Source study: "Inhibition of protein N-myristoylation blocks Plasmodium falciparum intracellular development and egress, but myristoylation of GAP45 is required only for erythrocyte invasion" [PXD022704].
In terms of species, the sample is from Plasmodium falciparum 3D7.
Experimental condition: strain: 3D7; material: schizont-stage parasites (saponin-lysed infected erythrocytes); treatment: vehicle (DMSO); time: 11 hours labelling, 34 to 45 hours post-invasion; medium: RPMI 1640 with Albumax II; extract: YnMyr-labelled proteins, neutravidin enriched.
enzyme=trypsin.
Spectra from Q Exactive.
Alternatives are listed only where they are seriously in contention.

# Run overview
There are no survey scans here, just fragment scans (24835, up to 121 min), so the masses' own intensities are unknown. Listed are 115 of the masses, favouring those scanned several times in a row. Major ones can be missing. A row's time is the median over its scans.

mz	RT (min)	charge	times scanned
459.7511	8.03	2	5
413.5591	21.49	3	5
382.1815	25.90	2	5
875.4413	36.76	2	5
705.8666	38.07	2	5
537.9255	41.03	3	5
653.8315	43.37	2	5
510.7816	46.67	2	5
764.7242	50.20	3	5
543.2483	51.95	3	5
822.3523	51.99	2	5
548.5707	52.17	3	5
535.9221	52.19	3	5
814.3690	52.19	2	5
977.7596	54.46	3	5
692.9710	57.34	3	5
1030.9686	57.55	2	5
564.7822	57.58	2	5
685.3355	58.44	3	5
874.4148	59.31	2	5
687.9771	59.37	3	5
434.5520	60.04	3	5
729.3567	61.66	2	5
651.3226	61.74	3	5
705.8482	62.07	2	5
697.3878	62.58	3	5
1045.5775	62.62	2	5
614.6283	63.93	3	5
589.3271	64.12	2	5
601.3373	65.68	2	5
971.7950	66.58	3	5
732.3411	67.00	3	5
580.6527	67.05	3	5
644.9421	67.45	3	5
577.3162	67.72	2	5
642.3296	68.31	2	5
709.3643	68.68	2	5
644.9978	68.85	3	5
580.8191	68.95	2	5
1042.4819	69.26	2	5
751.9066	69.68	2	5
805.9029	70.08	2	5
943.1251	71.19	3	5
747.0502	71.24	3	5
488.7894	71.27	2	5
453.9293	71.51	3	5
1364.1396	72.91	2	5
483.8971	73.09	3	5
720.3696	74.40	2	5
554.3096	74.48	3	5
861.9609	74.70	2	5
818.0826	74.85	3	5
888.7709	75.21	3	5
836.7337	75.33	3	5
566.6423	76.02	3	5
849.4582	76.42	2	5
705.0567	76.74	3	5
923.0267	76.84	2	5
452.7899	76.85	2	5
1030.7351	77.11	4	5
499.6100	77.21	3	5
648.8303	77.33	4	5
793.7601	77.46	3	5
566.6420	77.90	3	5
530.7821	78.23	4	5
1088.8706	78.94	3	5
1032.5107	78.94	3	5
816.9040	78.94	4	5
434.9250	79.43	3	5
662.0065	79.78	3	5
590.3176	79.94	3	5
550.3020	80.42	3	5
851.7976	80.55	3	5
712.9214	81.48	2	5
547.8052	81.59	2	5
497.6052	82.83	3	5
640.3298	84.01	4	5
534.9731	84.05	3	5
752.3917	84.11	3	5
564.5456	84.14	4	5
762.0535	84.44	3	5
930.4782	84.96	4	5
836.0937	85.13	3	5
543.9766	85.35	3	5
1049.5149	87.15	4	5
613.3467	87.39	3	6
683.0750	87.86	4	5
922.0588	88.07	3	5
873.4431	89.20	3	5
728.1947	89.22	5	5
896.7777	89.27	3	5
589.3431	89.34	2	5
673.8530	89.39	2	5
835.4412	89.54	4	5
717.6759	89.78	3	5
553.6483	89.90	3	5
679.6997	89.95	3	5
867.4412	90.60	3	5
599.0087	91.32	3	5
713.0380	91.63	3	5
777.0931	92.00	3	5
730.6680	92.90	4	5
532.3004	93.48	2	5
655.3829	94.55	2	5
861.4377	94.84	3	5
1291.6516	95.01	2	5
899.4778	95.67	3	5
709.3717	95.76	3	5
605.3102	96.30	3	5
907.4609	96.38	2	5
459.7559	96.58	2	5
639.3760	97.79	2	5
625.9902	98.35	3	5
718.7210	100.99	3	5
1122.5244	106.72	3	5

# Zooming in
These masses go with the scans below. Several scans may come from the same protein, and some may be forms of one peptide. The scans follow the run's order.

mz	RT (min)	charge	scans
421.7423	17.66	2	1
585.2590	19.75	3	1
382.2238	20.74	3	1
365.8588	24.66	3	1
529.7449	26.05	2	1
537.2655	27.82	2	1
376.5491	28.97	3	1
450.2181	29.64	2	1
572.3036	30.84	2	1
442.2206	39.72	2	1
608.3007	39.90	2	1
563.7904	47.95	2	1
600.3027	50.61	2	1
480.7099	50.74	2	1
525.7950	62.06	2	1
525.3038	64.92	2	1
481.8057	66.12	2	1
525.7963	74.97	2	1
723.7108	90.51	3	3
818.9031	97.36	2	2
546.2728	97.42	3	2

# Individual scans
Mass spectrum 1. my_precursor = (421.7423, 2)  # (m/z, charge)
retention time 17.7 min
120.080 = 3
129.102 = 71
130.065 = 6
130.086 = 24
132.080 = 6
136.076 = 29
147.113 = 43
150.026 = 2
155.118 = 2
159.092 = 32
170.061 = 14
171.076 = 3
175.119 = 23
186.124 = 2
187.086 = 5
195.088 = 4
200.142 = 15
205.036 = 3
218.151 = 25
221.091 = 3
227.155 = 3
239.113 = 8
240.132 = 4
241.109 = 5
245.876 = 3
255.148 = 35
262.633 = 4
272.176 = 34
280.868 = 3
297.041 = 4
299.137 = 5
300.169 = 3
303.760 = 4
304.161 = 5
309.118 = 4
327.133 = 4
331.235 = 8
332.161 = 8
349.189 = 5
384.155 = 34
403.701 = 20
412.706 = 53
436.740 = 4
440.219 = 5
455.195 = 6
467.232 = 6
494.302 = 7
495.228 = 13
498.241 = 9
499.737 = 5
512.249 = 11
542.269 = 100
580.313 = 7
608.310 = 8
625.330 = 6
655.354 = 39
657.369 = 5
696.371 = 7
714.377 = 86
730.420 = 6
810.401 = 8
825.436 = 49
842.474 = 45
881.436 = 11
Peak annotations:
147.113: y1+
218.151: y2+
331.235: y3+
494.302: y4+
657.369: y5+
714.377: y6+
186.124: b2+
349.189: b3+
512.249: b4+
625.330: b5+
696.371: b6+
129.102: y1-H2O+
130.086: y1-NH3+
332.161: b3-NH3+
495.228: b4-NH3+
608.310: b5-NH3+
304.161: b5-H2O++
842.474: prec+
384.155: int(GYY)
440.219: int(YYL)
136.076: Y immonium
Proposed sequence: KGYYLAK (prob. 99%)

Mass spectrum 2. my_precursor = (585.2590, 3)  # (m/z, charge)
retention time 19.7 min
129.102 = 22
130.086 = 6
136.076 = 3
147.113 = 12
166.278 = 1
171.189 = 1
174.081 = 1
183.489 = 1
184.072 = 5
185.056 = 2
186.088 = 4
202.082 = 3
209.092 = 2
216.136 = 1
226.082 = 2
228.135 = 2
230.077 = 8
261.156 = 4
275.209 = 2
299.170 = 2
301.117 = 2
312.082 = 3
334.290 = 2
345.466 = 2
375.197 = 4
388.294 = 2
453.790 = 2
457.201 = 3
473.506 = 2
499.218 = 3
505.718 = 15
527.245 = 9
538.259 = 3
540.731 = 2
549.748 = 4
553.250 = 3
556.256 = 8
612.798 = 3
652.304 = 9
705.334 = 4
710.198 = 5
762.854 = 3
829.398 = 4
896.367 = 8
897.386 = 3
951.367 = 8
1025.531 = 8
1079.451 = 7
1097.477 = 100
Peak annotations:
147.113: y1+
261.156: y2+
375.197: y3+
538.259: y4+
652.304: y5+
896.367: y7+
556.256: y9++
612.798: y10++
705.334: y12++
762.854: y13++
230.077: b2+
129.102: y1-H2O+
130.086: y1-NH3+
202.082: a2+
299.170: int(ANL)
136.076: Y immonium
Proposed sequence: NDDANLSKDENYNNK (prob. 99%)

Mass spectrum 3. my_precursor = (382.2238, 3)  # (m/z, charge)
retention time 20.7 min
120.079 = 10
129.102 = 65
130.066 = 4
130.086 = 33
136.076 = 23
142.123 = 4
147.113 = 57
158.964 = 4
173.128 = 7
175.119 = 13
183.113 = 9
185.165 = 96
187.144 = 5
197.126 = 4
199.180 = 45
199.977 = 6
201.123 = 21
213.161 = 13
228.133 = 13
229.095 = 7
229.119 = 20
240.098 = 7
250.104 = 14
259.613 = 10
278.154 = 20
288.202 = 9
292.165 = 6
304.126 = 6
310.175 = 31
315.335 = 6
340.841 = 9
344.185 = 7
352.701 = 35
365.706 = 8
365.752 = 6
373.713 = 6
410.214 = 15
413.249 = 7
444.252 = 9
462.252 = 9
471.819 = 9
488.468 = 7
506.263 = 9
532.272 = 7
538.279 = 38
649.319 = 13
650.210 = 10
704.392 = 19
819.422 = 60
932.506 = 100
Peak annotations:
147.113: y1+
462.252: y4+
704.392: y6+
352.701: y6++
819.422: y7+
410.214: y7++
932.506: y8+
213.161: b2+
129.102: y1-H2O+
130.086: y1-NH3+
344.185: y6-NH3++
185.165: a2+
201.123: int(ID-CO)
229.119: int(ID)
Proposed sequence: VIIDNKESVK (prob. 99%)

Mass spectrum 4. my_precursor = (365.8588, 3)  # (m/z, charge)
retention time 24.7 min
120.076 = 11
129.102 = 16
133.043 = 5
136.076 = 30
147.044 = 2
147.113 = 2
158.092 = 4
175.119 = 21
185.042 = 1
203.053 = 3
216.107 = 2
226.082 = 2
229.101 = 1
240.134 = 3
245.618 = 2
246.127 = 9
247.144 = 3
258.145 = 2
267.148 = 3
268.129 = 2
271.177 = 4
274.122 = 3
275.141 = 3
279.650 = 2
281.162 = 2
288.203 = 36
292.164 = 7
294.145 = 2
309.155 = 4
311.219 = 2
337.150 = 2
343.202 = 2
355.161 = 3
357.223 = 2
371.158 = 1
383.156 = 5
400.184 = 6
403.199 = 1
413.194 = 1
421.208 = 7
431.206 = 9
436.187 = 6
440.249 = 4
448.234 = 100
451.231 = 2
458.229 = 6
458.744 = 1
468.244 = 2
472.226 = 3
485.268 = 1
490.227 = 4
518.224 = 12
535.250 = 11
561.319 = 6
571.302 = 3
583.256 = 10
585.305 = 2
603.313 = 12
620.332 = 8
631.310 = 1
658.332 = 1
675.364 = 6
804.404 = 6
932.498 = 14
Peak annotations:
175.119: y1+
288.203: y2+
448.234: y3+
561.319: y4+
281.162: y4++
675.364: y5+
804.404: y6+
932.498: y7+
292.164: b2+
421.208: b3+
535.250: b4+
268.129: b4++
158.092: y1-NH3+
271.177: y2-NH3+
431.206: y3-NH3+
216.107: y3-NH3++
658.332: y5-NH3+
275.141: b2-NH3+
403.199: b3-H2O+
518.224: b4-NH3+
631.310: b5-NH3+
240.134: int(KE-H2O)
246.127: int(IC(cam)-CO)
258.145: int(KE)
274.122: int(IC(cam))
485.268: int(KENI)
133.043: C(cam) immonium
136.076: Y immonium
Proposed sequence: YKENIC(cam)LR (prob. 99%)

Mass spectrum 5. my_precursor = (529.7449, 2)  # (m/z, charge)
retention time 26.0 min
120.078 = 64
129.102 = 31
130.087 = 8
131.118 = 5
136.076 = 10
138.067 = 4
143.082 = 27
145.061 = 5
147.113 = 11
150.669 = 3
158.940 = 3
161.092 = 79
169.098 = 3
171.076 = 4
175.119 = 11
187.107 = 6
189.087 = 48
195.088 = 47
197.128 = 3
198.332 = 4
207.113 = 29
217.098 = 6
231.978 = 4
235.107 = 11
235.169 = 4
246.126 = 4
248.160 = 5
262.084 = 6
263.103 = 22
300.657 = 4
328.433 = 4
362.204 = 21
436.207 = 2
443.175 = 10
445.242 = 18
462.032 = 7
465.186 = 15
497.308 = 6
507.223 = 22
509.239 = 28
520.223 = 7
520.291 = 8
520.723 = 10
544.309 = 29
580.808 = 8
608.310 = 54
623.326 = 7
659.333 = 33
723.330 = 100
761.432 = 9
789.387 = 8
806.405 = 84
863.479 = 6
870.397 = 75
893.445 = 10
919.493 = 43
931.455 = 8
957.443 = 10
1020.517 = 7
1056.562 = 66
Peak annotations:
147.113: y1+
248.160: y2+
362.204: y3+
509.239: y4+
608.310: y5+
723.330: y6+
870.397: y7+
957.443: y8+
189.087: b2+
129.102: y1-H2O+
130.087: y1-NH3+
445.242: y4-CH4SO+
544.309: y5-CH4SO+
659.333: y6-CH4SO+
806.405: y7-CH4SO+
171.076: b2-H2O+
161.092: a2+
207.113: int(SF-CO)
217.098: int(SF-H2O)
235.107: int(SF)
262.084: int(M(ox)N)
263.103: int(FD)
120.078: F immonium
Proposed sequence: TSFDVM(ox)NTK (prob. 99%)

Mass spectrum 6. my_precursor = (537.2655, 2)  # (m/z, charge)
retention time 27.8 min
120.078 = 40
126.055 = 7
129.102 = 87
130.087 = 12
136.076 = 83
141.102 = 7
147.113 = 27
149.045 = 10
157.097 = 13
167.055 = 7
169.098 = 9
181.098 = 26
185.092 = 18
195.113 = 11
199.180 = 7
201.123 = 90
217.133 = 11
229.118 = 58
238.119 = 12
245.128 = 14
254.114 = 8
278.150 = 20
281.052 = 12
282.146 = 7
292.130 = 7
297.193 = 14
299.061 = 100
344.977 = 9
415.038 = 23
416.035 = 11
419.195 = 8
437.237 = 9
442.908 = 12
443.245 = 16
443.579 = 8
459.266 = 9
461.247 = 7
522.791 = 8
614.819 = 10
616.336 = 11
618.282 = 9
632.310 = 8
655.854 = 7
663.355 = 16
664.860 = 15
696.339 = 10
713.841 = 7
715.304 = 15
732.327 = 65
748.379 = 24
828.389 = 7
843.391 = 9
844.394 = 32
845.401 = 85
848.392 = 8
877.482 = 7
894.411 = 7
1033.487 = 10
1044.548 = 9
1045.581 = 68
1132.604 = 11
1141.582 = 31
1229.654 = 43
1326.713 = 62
Peak annotations:
147.113: y1+
618.282: y5+
732.327: y6+
229.118: b2+
129.102: y1-H2O+
130.087: y1-NH3+
715.304: y6-NH3+
828.389: y7-NH3+
201.123: a2+
Proposed sequence: DLLNNNQDK (prob. 90%)

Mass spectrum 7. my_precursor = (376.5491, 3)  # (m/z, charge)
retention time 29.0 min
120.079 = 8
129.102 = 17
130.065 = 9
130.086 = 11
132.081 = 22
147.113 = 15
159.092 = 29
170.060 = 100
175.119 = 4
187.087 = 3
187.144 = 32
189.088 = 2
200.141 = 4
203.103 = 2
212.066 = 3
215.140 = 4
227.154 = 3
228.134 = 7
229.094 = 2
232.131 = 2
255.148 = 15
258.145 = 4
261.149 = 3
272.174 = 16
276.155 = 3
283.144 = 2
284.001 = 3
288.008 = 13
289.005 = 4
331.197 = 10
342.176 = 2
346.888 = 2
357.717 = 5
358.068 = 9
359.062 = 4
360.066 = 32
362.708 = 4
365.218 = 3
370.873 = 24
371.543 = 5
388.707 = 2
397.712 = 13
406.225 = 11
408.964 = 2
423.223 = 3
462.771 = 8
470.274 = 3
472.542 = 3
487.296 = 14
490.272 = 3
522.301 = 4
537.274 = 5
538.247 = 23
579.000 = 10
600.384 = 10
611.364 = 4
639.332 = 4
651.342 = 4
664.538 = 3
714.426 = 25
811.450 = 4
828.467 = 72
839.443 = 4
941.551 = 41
Peak annotations:
147.113: y1+
331.197: y3+
487.296: y4+
600.384: y5+
714.426: y6+
357.717: y6++
828.467: y7+
941.551: y8+
129.102: y1-H2O+
130.086: y1-NH3+
470.274: y4-NH3+
811.450: y7-NH3+
406.225: y7-NH3++
462.771: y8-NH3++
272.174: a2+
370.873: prec-NH3+++
200.141: int(IN-CO)
228.134: int(IN)
229.094: int(NN)
342.176: int(INN)
159.092: W immonium
Proposed sequence: WINNLRPSK (prob. 99%)

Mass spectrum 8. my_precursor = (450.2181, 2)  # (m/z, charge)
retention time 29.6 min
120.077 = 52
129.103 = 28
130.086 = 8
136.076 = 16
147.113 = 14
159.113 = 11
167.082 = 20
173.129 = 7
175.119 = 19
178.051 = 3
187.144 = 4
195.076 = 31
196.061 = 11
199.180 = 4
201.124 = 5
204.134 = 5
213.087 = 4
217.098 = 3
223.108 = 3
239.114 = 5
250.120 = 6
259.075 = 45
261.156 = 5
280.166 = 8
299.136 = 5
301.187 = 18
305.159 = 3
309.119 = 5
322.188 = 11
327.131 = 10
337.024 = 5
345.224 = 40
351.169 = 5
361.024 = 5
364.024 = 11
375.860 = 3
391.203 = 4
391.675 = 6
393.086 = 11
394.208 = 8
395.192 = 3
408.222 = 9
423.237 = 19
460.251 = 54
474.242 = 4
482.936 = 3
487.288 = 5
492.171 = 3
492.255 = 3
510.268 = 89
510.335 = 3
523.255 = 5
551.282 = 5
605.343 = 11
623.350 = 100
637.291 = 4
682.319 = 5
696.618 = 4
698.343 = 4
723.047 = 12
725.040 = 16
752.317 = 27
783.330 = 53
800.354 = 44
Peak annotations:
175.119: y1+
322.188: y2+
423.237: y3+
510.268: y4+
623.350: y5+
305.159: y2-NH3+
492.255: y4-H2O+
605.343: y5-H2O+
213.087: b2-CH4SO+
259.075: b2-H2O+
Proposed sequence: EM(ox)LSTFR (prob. 99%)

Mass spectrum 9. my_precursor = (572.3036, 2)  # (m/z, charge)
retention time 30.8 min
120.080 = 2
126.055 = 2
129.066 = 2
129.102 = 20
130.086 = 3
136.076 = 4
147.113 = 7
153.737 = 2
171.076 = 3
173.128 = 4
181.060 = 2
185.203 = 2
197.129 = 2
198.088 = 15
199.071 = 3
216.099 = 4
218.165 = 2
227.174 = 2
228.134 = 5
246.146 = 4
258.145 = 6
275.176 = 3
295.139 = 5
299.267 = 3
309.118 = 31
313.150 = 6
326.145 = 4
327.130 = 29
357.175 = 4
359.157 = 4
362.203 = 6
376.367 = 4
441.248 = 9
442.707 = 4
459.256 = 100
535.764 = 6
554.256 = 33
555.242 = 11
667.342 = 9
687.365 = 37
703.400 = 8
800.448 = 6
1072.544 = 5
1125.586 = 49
Peak annotations:
147.113: y1+
275.176: y2+
362.203: y3+
459.256: y4+
687.365: y6+
800.448: y7+
216.099: b2+
129.102: y1-H2O+
130.086: y1-NH3+
258.145: y2-NH3+
441.248: y4-H2O+
198.088: b2-H2O+
199.071: b2-NH3+
326.145: b3-H2O+
327.130: b3-NH3+
554.256: b5-H2O+
555.242: b5-NH3+
667.342: b6-H2O+
295.139: int(PSQ-H2O)
313.150: int(PSQ)
357.175: int(QLD)
Proposed sequence: QSQLDIPSQK (prob. 99%)

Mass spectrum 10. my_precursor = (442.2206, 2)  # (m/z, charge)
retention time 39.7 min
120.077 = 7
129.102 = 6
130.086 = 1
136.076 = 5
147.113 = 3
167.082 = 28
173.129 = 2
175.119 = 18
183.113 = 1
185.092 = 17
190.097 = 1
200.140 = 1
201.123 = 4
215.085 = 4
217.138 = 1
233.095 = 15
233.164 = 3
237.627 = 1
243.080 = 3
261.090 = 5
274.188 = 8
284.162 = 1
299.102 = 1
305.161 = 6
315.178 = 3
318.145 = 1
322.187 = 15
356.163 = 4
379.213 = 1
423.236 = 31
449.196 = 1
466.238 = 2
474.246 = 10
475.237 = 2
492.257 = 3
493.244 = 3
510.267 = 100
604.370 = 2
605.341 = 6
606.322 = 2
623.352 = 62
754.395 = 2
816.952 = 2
Relative to scan 8, this peptide measures about 16.00 Da lighter. Recurring here: scan 8's y1+, y2+, y3+, y4+ and y5+.
Peak annotations:
175.119: y1+
322.187: y2+
423.236: y3+
510.267: y4+
623.352: y5+
754.395: y6+
261.090: b2+
305.161: y2-NH3+
492.257: y4-H2O+
493.244: y4-NH3+
605.341: y5-H2O+
606.322: y5-NH3+
243.080: b2-H2O+
356.163: b3-H2O+
233.095: a2+
173.129: int(LS-CO)
183.113: int(LS-H2O)
201.123: int(LS)
Proposed sequence: EMLSTFR (prob. 99%)

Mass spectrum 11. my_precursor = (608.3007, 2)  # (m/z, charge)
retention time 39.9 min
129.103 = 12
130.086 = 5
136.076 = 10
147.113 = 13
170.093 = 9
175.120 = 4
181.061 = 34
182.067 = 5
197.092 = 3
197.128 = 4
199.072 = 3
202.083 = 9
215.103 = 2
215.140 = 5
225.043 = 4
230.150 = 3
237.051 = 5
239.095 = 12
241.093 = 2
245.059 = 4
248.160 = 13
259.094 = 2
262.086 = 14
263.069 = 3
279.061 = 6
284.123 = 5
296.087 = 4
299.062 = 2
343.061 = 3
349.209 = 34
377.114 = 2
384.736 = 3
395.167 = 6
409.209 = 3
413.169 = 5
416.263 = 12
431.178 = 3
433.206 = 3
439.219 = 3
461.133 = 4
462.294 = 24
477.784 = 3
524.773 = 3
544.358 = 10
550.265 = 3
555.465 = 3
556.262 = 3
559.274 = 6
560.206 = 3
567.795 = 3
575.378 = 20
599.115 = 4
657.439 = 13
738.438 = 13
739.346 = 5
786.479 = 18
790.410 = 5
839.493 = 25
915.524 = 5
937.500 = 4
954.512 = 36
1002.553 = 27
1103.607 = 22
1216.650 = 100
Peak annotations:
147.113: y1+
248.160: y2+
349.209: y3+
462.294: y4+
575.378: y5+
738.438: y6+
839.493: y7+
954.512: y8+
262.086: b2+
377.114: b3+
129.103: y1-H2O+
130.086: y1-NH3+
230.150: y2-H2O+
245.059: b2-NH3+
461.133: b4-NH3+
136.076: Y immonium
Proposed sequence: NM(ox)DTYLLTTK (prob. 99%)

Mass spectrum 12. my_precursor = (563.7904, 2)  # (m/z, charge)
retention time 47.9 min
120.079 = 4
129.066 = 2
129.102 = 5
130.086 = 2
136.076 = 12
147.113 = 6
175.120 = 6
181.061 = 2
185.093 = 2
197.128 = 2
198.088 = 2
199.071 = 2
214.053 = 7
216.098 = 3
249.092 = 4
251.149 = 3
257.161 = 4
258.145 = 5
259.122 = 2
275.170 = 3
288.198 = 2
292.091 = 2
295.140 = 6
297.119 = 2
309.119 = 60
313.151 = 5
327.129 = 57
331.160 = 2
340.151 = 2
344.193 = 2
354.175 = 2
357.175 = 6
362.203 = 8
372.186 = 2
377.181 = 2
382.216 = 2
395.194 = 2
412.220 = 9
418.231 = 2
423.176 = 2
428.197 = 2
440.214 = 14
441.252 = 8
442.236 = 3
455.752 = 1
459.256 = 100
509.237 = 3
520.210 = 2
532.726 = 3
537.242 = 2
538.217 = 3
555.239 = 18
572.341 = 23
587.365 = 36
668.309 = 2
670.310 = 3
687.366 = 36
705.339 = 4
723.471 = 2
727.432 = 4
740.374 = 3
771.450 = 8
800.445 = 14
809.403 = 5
Against scan 9, this peptide measures about 17.03 Da lighter. The peaks in common include scan 9's y1+, y2+, y3+, y4+, y6+ and y7+. Moved by the same mass: scan 9's b2+ to 199.071.
Peak annotations:
147.113: y1+
275.170: y2+
362.203: y3+
459.256: y4+
572.341: y5+
687.366: y6+
800.445: y7+
199.071: b2+
327.129: b3+
440.214: b4+
555.239: b5+
129.102: y1-H2O+
130.086: y1-NH3+
257.161: y2-H2O+
258.145: y2-NH3+
344.193: y3-H2O+
455.752: y8-H2O++
181.061: b2-H2O+
309.119: b3-H2O+
538.217: b5-NH3+
412.220: a4+
185.093: int(PS)
198.088: int(SQ-H2O)
216.098: int(SQ)
295.140: int(PSQ-H2O)
313.151: int(PSQ)
357.175: int(QLD)
Proposed sequence: (pyro)-QSQLDIPSQK (prob. 99%)

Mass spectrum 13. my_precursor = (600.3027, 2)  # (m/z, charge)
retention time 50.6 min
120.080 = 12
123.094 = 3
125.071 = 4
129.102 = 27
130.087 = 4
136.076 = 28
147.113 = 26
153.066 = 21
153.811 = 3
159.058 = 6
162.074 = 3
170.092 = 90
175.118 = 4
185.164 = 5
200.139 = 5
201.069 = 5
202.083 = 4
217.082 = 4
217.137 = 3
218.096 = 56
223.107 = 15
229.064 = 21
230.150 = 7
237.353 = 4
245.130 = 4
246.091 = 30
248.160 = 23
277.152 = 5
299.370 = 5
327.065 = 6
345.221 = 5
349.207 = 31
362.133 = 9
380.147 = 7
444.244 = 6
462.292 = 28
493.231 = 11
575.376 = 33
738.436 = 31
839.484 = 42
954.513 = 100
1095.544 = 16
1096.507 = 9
Relative to scan 11, the neutral mass is about 16.00 Da lighter. Shared peaks include that scan's y1+, y2+, y3+, y4+, y5+, y6+, y7+ and y8+. Shifted by that mass: that scan's b2+ to 246.091.
Peak annotations:
147.113: y1+
248.160: y2+
349.207: y3+
462.292: y4+
575.376: y5+
738.436: y6+
839.484: y7+
954.513: y8+
246.091: b2+
129.102: y1-H2O+
130.087: y1-NH3+
230.150: y2-H2O+
229.064: b2-NH3+
218.096: a2+
217.082: int(DT)
277.152: int(YL)
362.133: int(DTY-H2O)
380.147: int(DTY)
493.231: int(DTYL)
136.076: Y immonium
Proposed sequence: NMDTYLLTTK (prob. 99%)

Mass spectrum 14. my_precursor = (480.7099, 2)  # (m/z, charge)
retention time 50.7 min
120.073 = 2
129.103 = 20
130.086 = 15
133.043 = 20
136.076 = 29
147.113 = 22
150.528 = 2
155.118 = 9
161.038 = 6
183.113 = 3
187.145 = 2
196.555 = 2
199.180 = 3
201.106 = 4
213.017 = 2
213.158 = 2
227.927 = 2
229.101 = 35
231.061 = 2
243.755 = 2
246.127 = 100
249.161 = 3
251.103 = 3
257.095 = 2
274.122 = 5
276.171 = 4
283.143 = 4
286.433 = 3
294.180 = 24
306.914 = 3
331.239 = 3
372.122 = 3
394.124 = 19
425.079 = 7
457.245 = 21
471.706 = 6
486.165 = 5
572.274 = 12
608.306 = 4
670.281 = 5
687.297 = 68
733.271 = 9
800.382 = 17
Peak annotations:
147.113: y1+
294.180: y2+
457.245: y3+
572.274: y4+
687.297: y5+
800.382: y6+
274.122: b2+
129.103: y1-H2O+
130.086: y1-NH3+
276.171: y2-H2O+
486.165: b4-H2O+
133.043: a1+
246.127: a2+
471.706: prec-H2O++
231.061: int(DD)
394.124: int(DDY)
136.076: Y immonium
Proposed sequence: C(cam)LDDYFK (prob. 99%)

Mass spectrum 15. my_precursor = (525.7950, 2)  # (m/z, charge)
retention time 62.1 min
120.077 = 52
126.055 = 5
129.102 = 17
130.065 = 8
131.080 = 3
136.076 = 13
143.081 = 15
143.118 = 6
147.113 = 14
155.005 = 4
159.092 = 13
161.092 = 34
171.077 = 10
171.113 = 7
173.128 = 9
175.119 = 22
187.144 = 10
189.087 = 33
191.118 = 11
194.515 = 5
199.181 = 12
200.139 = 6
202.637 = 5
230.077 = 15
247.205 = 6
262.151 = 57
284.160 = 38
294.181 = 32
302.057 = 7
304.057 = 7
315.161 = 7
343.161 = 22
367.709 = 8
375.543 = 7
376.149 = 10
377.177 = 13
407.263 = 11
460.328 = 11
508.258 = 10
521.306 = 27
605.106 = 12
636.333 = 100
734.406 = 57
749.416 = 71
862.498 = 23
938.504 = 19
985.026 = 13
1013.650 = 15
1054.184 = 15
Peak annotations:
147.113: y1+
294.181: y2+
407.263: y3+
521.306: y4+
636.333: y5+
749.416: y6+
862.498: y7+
189.087: b2+
129.102: y1-H2O+
171.077: b2-H2O+
284.160: b3-H2O+
161.092: a2+
230.077: int(N(deam)N)
343.161: int(LN(deam)N)
Proposed sequence: STLLN(deam)NLFK (prob. 95%)

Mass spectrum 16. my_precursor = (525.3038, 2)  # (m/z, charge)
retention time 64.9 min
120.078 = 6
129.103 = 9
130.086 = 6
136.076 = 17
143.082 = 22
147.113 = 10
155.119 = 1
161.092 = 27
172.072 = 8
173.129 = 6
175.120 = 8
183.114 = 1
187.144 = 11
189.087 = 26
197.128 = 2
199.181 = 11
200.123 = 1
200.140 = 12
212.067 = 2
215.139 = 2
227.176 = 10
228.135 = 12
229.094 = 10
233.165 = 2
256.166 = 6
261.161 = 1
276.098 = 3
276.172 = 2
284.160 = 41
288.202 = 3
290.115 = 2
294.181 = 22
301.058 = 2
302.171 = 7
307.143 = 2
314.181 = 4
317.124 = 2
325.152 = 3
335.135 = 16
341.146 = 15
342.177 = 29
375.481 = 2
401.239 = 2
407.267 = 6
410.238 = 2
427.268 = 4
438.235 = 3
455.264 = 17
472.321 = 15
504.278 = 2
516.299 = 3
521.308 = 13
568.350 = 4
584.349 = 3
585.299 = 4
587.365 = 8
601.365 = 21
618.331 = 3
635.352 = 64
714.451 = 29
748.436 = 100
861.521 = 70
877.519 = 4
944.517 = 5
Relative to scan 15, the neutral mass is about 0.98 Da lighter. Shared peaks include scan 15's b2+, y1+, y2+, y3+ and y4+. Shifted by that mass: scan 15's y5+ to 635.352, y6+ to 748.436, y7+ to 861.521.
Peak annotations:
147.113: y1+
294.181: y2+
407.267: y3+
521.308: y4+
261.161: y4++
635.352: y5+
748.436: y6+
861.521: y7+
189.087: b2+
302.171: b3+
129.103: y1-H2O+
130.086: y1-NH3+
276.172: y2-H2O+
504.278: y4-NH3+
618.331: y5-NH3+
284.160: b3-H2O+
161.092: a2+
516.299: prec-H2O++
187.144: int(TL-CO)
197.128: int(TL-H2O)
199.181: int(LL-CO)
200.140: int(LN-CO)
215.139: int(TL)
227.176: int(LL)
228.135: int(LN)
229.094: int(NN)
342.177: int(LNN)
455.264: int(LLNN)
120.078: F immonium
Proposed sequence: STLLNNLFK (prob. 99%)

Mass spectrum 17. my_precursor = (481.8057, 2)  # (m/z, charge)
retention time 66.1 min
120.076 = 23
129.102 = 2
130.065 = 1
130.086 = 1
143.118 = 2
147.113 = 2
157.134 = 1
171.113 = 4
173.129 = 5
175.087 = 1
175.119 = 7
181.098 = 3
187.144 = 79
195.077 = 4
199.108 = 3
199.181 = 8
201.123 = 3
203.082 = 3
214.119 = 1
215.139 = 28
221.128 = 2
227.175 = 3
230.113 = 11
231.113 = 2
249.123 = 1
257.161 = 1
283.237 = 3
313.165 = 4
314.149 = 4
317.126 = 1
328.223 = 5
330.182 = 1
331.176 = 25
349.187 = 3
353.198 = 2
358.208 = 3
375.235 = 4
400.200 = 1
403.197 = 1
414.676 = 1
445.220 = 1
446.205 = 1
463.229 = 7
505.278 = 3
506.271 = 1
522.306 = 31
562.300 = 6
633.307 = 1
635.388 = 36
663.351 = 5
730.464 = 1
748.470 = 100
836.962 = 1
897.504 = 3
Peak annotations:
175.119: y1+
375.235: y3+
522.306: y4+
635.388: y5+
748.470: y6+
215.139: b2+
328.223: b3+
257.161: y2-NH3+
358.208: y3-NH3+
505.278: y4-NH3+
730.464: y6-H2O+
187.144: a2+
173.129: int(TV-CO)
199.181: int(IL-CO)
201.123: int(TV)
221.128: int(FT-CO)
227.175: int(IL)
231.113: int(FT-H2O)
249.123: int(FT)
Proposed sequence: TILLFTVR (prob. 99%)

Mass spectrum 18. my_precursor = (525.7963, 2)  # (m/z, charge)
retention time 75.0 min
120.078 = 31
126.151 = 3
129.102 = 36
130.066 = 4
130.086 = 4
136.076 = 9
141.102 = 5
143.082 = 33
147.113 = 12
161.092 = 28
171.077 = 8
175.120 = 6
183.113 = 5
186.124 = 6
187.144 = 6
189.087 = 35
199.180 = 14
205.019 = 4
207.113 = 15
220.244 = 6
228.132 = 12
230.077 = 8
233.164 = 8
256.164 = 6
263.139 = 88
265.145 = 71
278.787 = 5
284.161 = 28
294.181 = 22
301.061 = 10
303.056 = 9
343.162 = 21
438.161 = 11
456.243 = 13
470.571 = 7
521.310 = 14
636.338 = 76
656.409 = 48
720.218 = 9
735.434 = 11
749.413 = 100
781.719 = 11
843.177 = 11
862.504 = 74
Same precursor as scan 15, but 13 min later. Shared peaks include that scan's b2+, y1+, y2+, y4+, y5+, y6+ and y7+.
Peak annotations:
147.113: y1+
294.181: y2+
521.310: y4+
636.338: y5+
749.413: y6+
862.504: y7+
189.087: b2+
129.102: y1-H2O+
130.086: y1-NH3+
171.077: b2-H2O+
284.161: b3-H2O+
161.092: a2+
228.132: int(NL)
230.077: int(N(deam)N)
343.162: int(LN(deam)N)
456.243: int(LLN(deam)N)
Proposed sequence: STLLN(deam)NLFK (prob. 95%)

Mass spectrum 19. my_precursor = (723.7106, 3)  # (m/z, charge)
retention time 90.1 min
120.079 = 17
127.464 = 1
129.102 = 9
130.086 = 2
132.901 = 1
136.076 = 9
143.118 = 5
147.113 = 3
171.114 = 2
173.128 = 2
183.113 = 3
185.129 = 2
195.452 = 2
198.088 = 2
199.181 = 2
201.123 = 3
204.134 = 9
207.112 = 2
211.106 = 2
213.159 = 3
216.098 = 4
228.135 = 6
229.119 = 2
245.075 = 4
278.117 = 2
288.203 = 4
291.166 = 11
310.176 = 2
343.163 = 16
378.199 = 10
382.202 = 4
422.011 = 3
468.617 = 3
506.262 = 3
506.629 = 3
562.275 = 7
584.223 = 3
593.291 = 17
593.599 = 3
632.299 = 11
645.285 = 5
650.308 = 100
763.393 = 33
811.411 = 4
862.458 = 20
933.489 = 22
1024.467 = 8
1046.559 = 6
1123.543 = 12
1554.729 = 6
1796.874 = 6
Peak annotations:
147.113: y1+
204.134: y2+
291.166: y3+
378.199: y4+
506.262: y5+
593.291: y6+
650.308: y7+
763.393: y8+
382.202: y8++
862.458: y9+
933.489: y10+
228.135: b2+
343.163: b3+
1024.467: b9+
1123.543: b10+
129.102: y1-H2O+
130.086: y1-NH3+
632.299: y7-H2O+
211.106: b2-NH3+
143.118: int(LG-CO)
171.114: int(LG)
185.129: int(IA)
198.088: int(SQ-H2O)
201.123: int(DL-CO)
213.159: int(VI)
216.098: int(SQ)
229.119: int(DL)
120.079: F immonium
136.076: Y immonium
Proposed sequence: LNDLGFSYNVIAVLGSQSSGK (prob. 99%)

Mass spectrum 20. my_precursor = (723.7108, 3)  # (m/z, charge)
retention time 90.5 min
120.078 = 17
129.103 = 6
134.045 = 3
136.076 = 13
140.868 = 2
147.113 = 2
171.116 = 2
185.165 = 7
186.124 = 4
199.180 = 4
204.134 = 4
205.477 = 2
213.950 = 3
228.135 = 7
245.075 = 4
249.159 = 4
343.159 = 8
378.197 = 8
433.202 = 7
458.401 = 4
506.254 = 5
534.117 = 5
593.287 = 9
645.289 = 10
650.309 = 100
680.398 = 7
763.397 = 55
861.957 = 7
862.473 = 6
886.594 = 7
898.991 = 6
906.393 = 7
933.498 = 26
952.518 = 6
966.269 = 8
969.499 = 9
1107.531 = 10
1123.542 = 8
Same precursor as scan 19 and at about the same time. Recurring here: scan 19's y2+, y4+, y5+, y6+, y7+, y8+, y9+ and y10+.
Peak annotations:
147.113: y1+
204.134: y2+
378.197: y4+
506.254: y5+
593.287: y6+
650.309: y7+
763.397: y8+
862.473: y9+
933.498: y10+
228.135: b2+
343.159: b3+
1123.542: b10+
129.103: y1-H2O+
186.124: y2-H2O+
120.078: F immonium
136.076: Y immonium
Proposed sequence: LNDLGFSYNVIAVLGSQSSGK (prob. 99%)

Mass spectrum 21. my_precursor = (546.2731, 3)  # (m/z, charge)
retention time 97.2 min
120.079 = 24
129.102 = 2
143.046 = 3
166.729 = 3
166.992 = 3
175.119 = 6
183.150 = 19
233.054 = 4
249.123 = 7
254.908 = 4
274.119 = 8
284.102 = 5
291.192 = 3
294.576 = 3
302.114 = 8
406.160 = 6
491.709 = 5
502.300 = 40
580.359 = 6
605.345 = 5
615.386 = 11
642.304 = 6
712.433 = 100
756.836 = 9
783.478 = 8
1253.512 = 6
Peak annotations:
175.119: y1+
502.300: y4+
615.386: y5+
712.433: y6+
783.478: y7+
302.114: b2+
284.102: b2-H2O+
274.119: a2+
406.160: int(FEE)
120.079: F immonium
Proposed sequence: DWFEEFAPIEVVR (prob. 99%)

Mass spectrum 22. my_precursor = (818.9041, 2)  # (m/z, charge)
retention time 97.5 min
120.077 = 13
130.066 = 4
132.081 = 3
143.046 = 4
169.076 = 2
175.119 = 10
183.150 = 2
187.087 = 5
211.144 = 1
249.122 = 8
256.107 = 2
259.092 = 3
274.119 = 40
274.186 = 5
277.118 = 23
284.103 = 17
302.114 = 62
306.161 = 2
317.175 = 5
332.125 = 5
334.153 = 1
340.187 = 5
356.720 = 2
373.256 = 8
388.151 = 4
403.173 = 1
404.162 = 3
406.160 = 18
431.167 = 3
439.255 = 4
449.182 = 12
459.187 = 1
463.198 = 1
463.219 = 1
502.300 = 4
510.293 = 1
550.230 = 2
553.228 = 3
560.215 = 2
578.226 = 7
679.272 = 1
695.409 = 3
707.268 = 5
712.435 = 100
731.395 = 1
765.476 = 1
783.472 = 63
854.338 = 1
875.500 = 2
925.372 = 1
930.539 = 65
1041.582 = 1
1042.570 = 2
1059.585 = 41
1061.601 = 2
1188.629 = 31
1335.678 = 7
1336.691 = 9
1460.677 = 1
The same neutral mass as scan 21, at another charge and at about the same time. Recurring here: scan 21's b2+, y1+, y4+, y6+ and y7+.
Peak annotations:
175.119: y1+
274.186: y2+
373.256: y3+
502.300: y4+
712.435: y6+
356.720: y6++
783.472: y7+
930.539: y8+
1059.585: y9+
1188.629: y10+
1335.678: y11+
302.114: b2+
449.182: b3+
578.226: b4+
707.268: b5+
854.338: b6+
925.372: b7+
695.409: y6-NH3+
1041.582: y9-H2O+
284.103: b2-H2O+
431.167: b3-H2O+
560.215: b4-H2O+
274.119: a2+
550.230: a4+
679.272: a5+
183.150: int(PI-CO)
211.144: int(PI)
249.122: int(FE-CO)
259.092: int(EE)
277.118: int(FE)
306.161: int(WF-CO)
334.153: int(WF)
340.187: int(PIE)
388.151: int(FEE-H2O)
406.160: int(FEE)
439.255: int(PIEV)
463.198: int(WFE)
553.228: int(FEEF)
1336.691: y11+ isotope
Proposed sequence: DWFEEFAPIEVVR (prob. 99%)

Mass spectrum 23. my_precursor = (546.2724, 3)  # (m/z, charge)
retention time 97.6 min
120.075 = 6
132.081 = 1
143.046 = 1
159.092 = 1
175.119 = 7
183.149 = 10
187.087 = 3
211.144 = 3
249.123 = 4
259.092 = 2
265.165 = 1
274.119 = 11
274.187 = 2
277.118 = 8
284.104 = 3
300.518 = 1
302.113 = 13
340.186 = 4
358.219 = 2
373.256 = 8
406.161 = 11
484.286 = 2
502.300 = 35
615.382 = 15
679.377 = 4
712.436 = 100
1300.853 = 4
The same neutral mass as scan 22, at another charge and at about the same time. The peaks in common include that scan's b2+, y1+, y2+, y3+, y4+ and y6+.
Peak annotations:
175.119: y1+
274.187: y2+
373.256: y3+
502.300: y4+
615.382: y5+
712.436: y6+
302.113: b2+
484.286: y4-H2O+
284.104: b2-H2O+
274.119: a2+
183.149: int(PI-CO)
211.144: int(PI)
249.123: int(FE-CO)
259.092: int(EE)
277.118: int(FE)
340.186: int(PIE)
406.161: int(FEE)
159.092: W immonium
Proposed sequence: DWFEEFAPIEVVR (prob. 99%)

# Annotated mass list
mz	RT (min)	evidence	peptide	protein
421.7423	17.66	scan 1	KGYYLAK	Skeleton-binding protein 1 (Q8I487)
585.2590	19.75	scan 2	NDDANLSKDENYNNK	SEY1
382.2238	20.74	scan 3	VIIDNKESVK	Eukaryotic translation initiation factor 3 subunit M (Q8I1Q5)
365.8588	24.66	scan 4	YKENIC(cam)LR	SEY1
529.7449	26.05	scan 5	TSFDVM(ox)NTK	SEY1
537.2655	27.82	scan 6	DLLNNNQDK	SEY1
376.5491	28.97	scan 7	WINNLRPSK	SEY1
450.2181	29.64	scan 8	EM(ox)LSTFR	SEY1
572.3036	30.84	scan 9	QSQLDIPSQK	SEY1
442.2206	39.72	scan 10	EMLSTFR	SEY1
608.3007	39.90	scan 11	NM(ox)DTYLLTTK	SEY1
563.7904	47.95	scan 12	(pyro)-QSQLDIPSQK	SEY1
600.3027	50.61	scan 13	NMDTYLLTTK	SEY1
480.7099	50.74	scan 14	C(cam)LDDYFK	SEY1
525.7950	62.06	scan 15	STLLN(deam)NLFK	SEY1
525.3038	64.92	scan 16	STLLNNLFK	SEY1
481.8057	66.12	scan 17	TILLFTVR	SEY1
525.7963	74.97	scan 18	STLLN(deam)NLFK	SEY1
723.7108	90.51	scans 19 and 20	LNDLGFSYNVIAVLGSQSSGK	SEY1
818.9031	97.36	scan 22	DWFEEFAPIEVVR	SEY1
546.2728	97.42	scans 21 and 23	DWFEEFAPIEVVR	SEY1

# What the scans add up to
- Scans 2, 4, 5, 6, 7, 8, 9, 10, 11, 12, 13, 14, 15, 16, 17, 18, 19, 20, 21, 22 and 23: 13 peptides of Protein SEY1 homolog (SEY1, Q8ILT5). These scans cover residues 30-68, 180-200, 258-266, 290-306, 349-355, 360-367, 443-451, 556-565 and 643-657 of its 937 residues.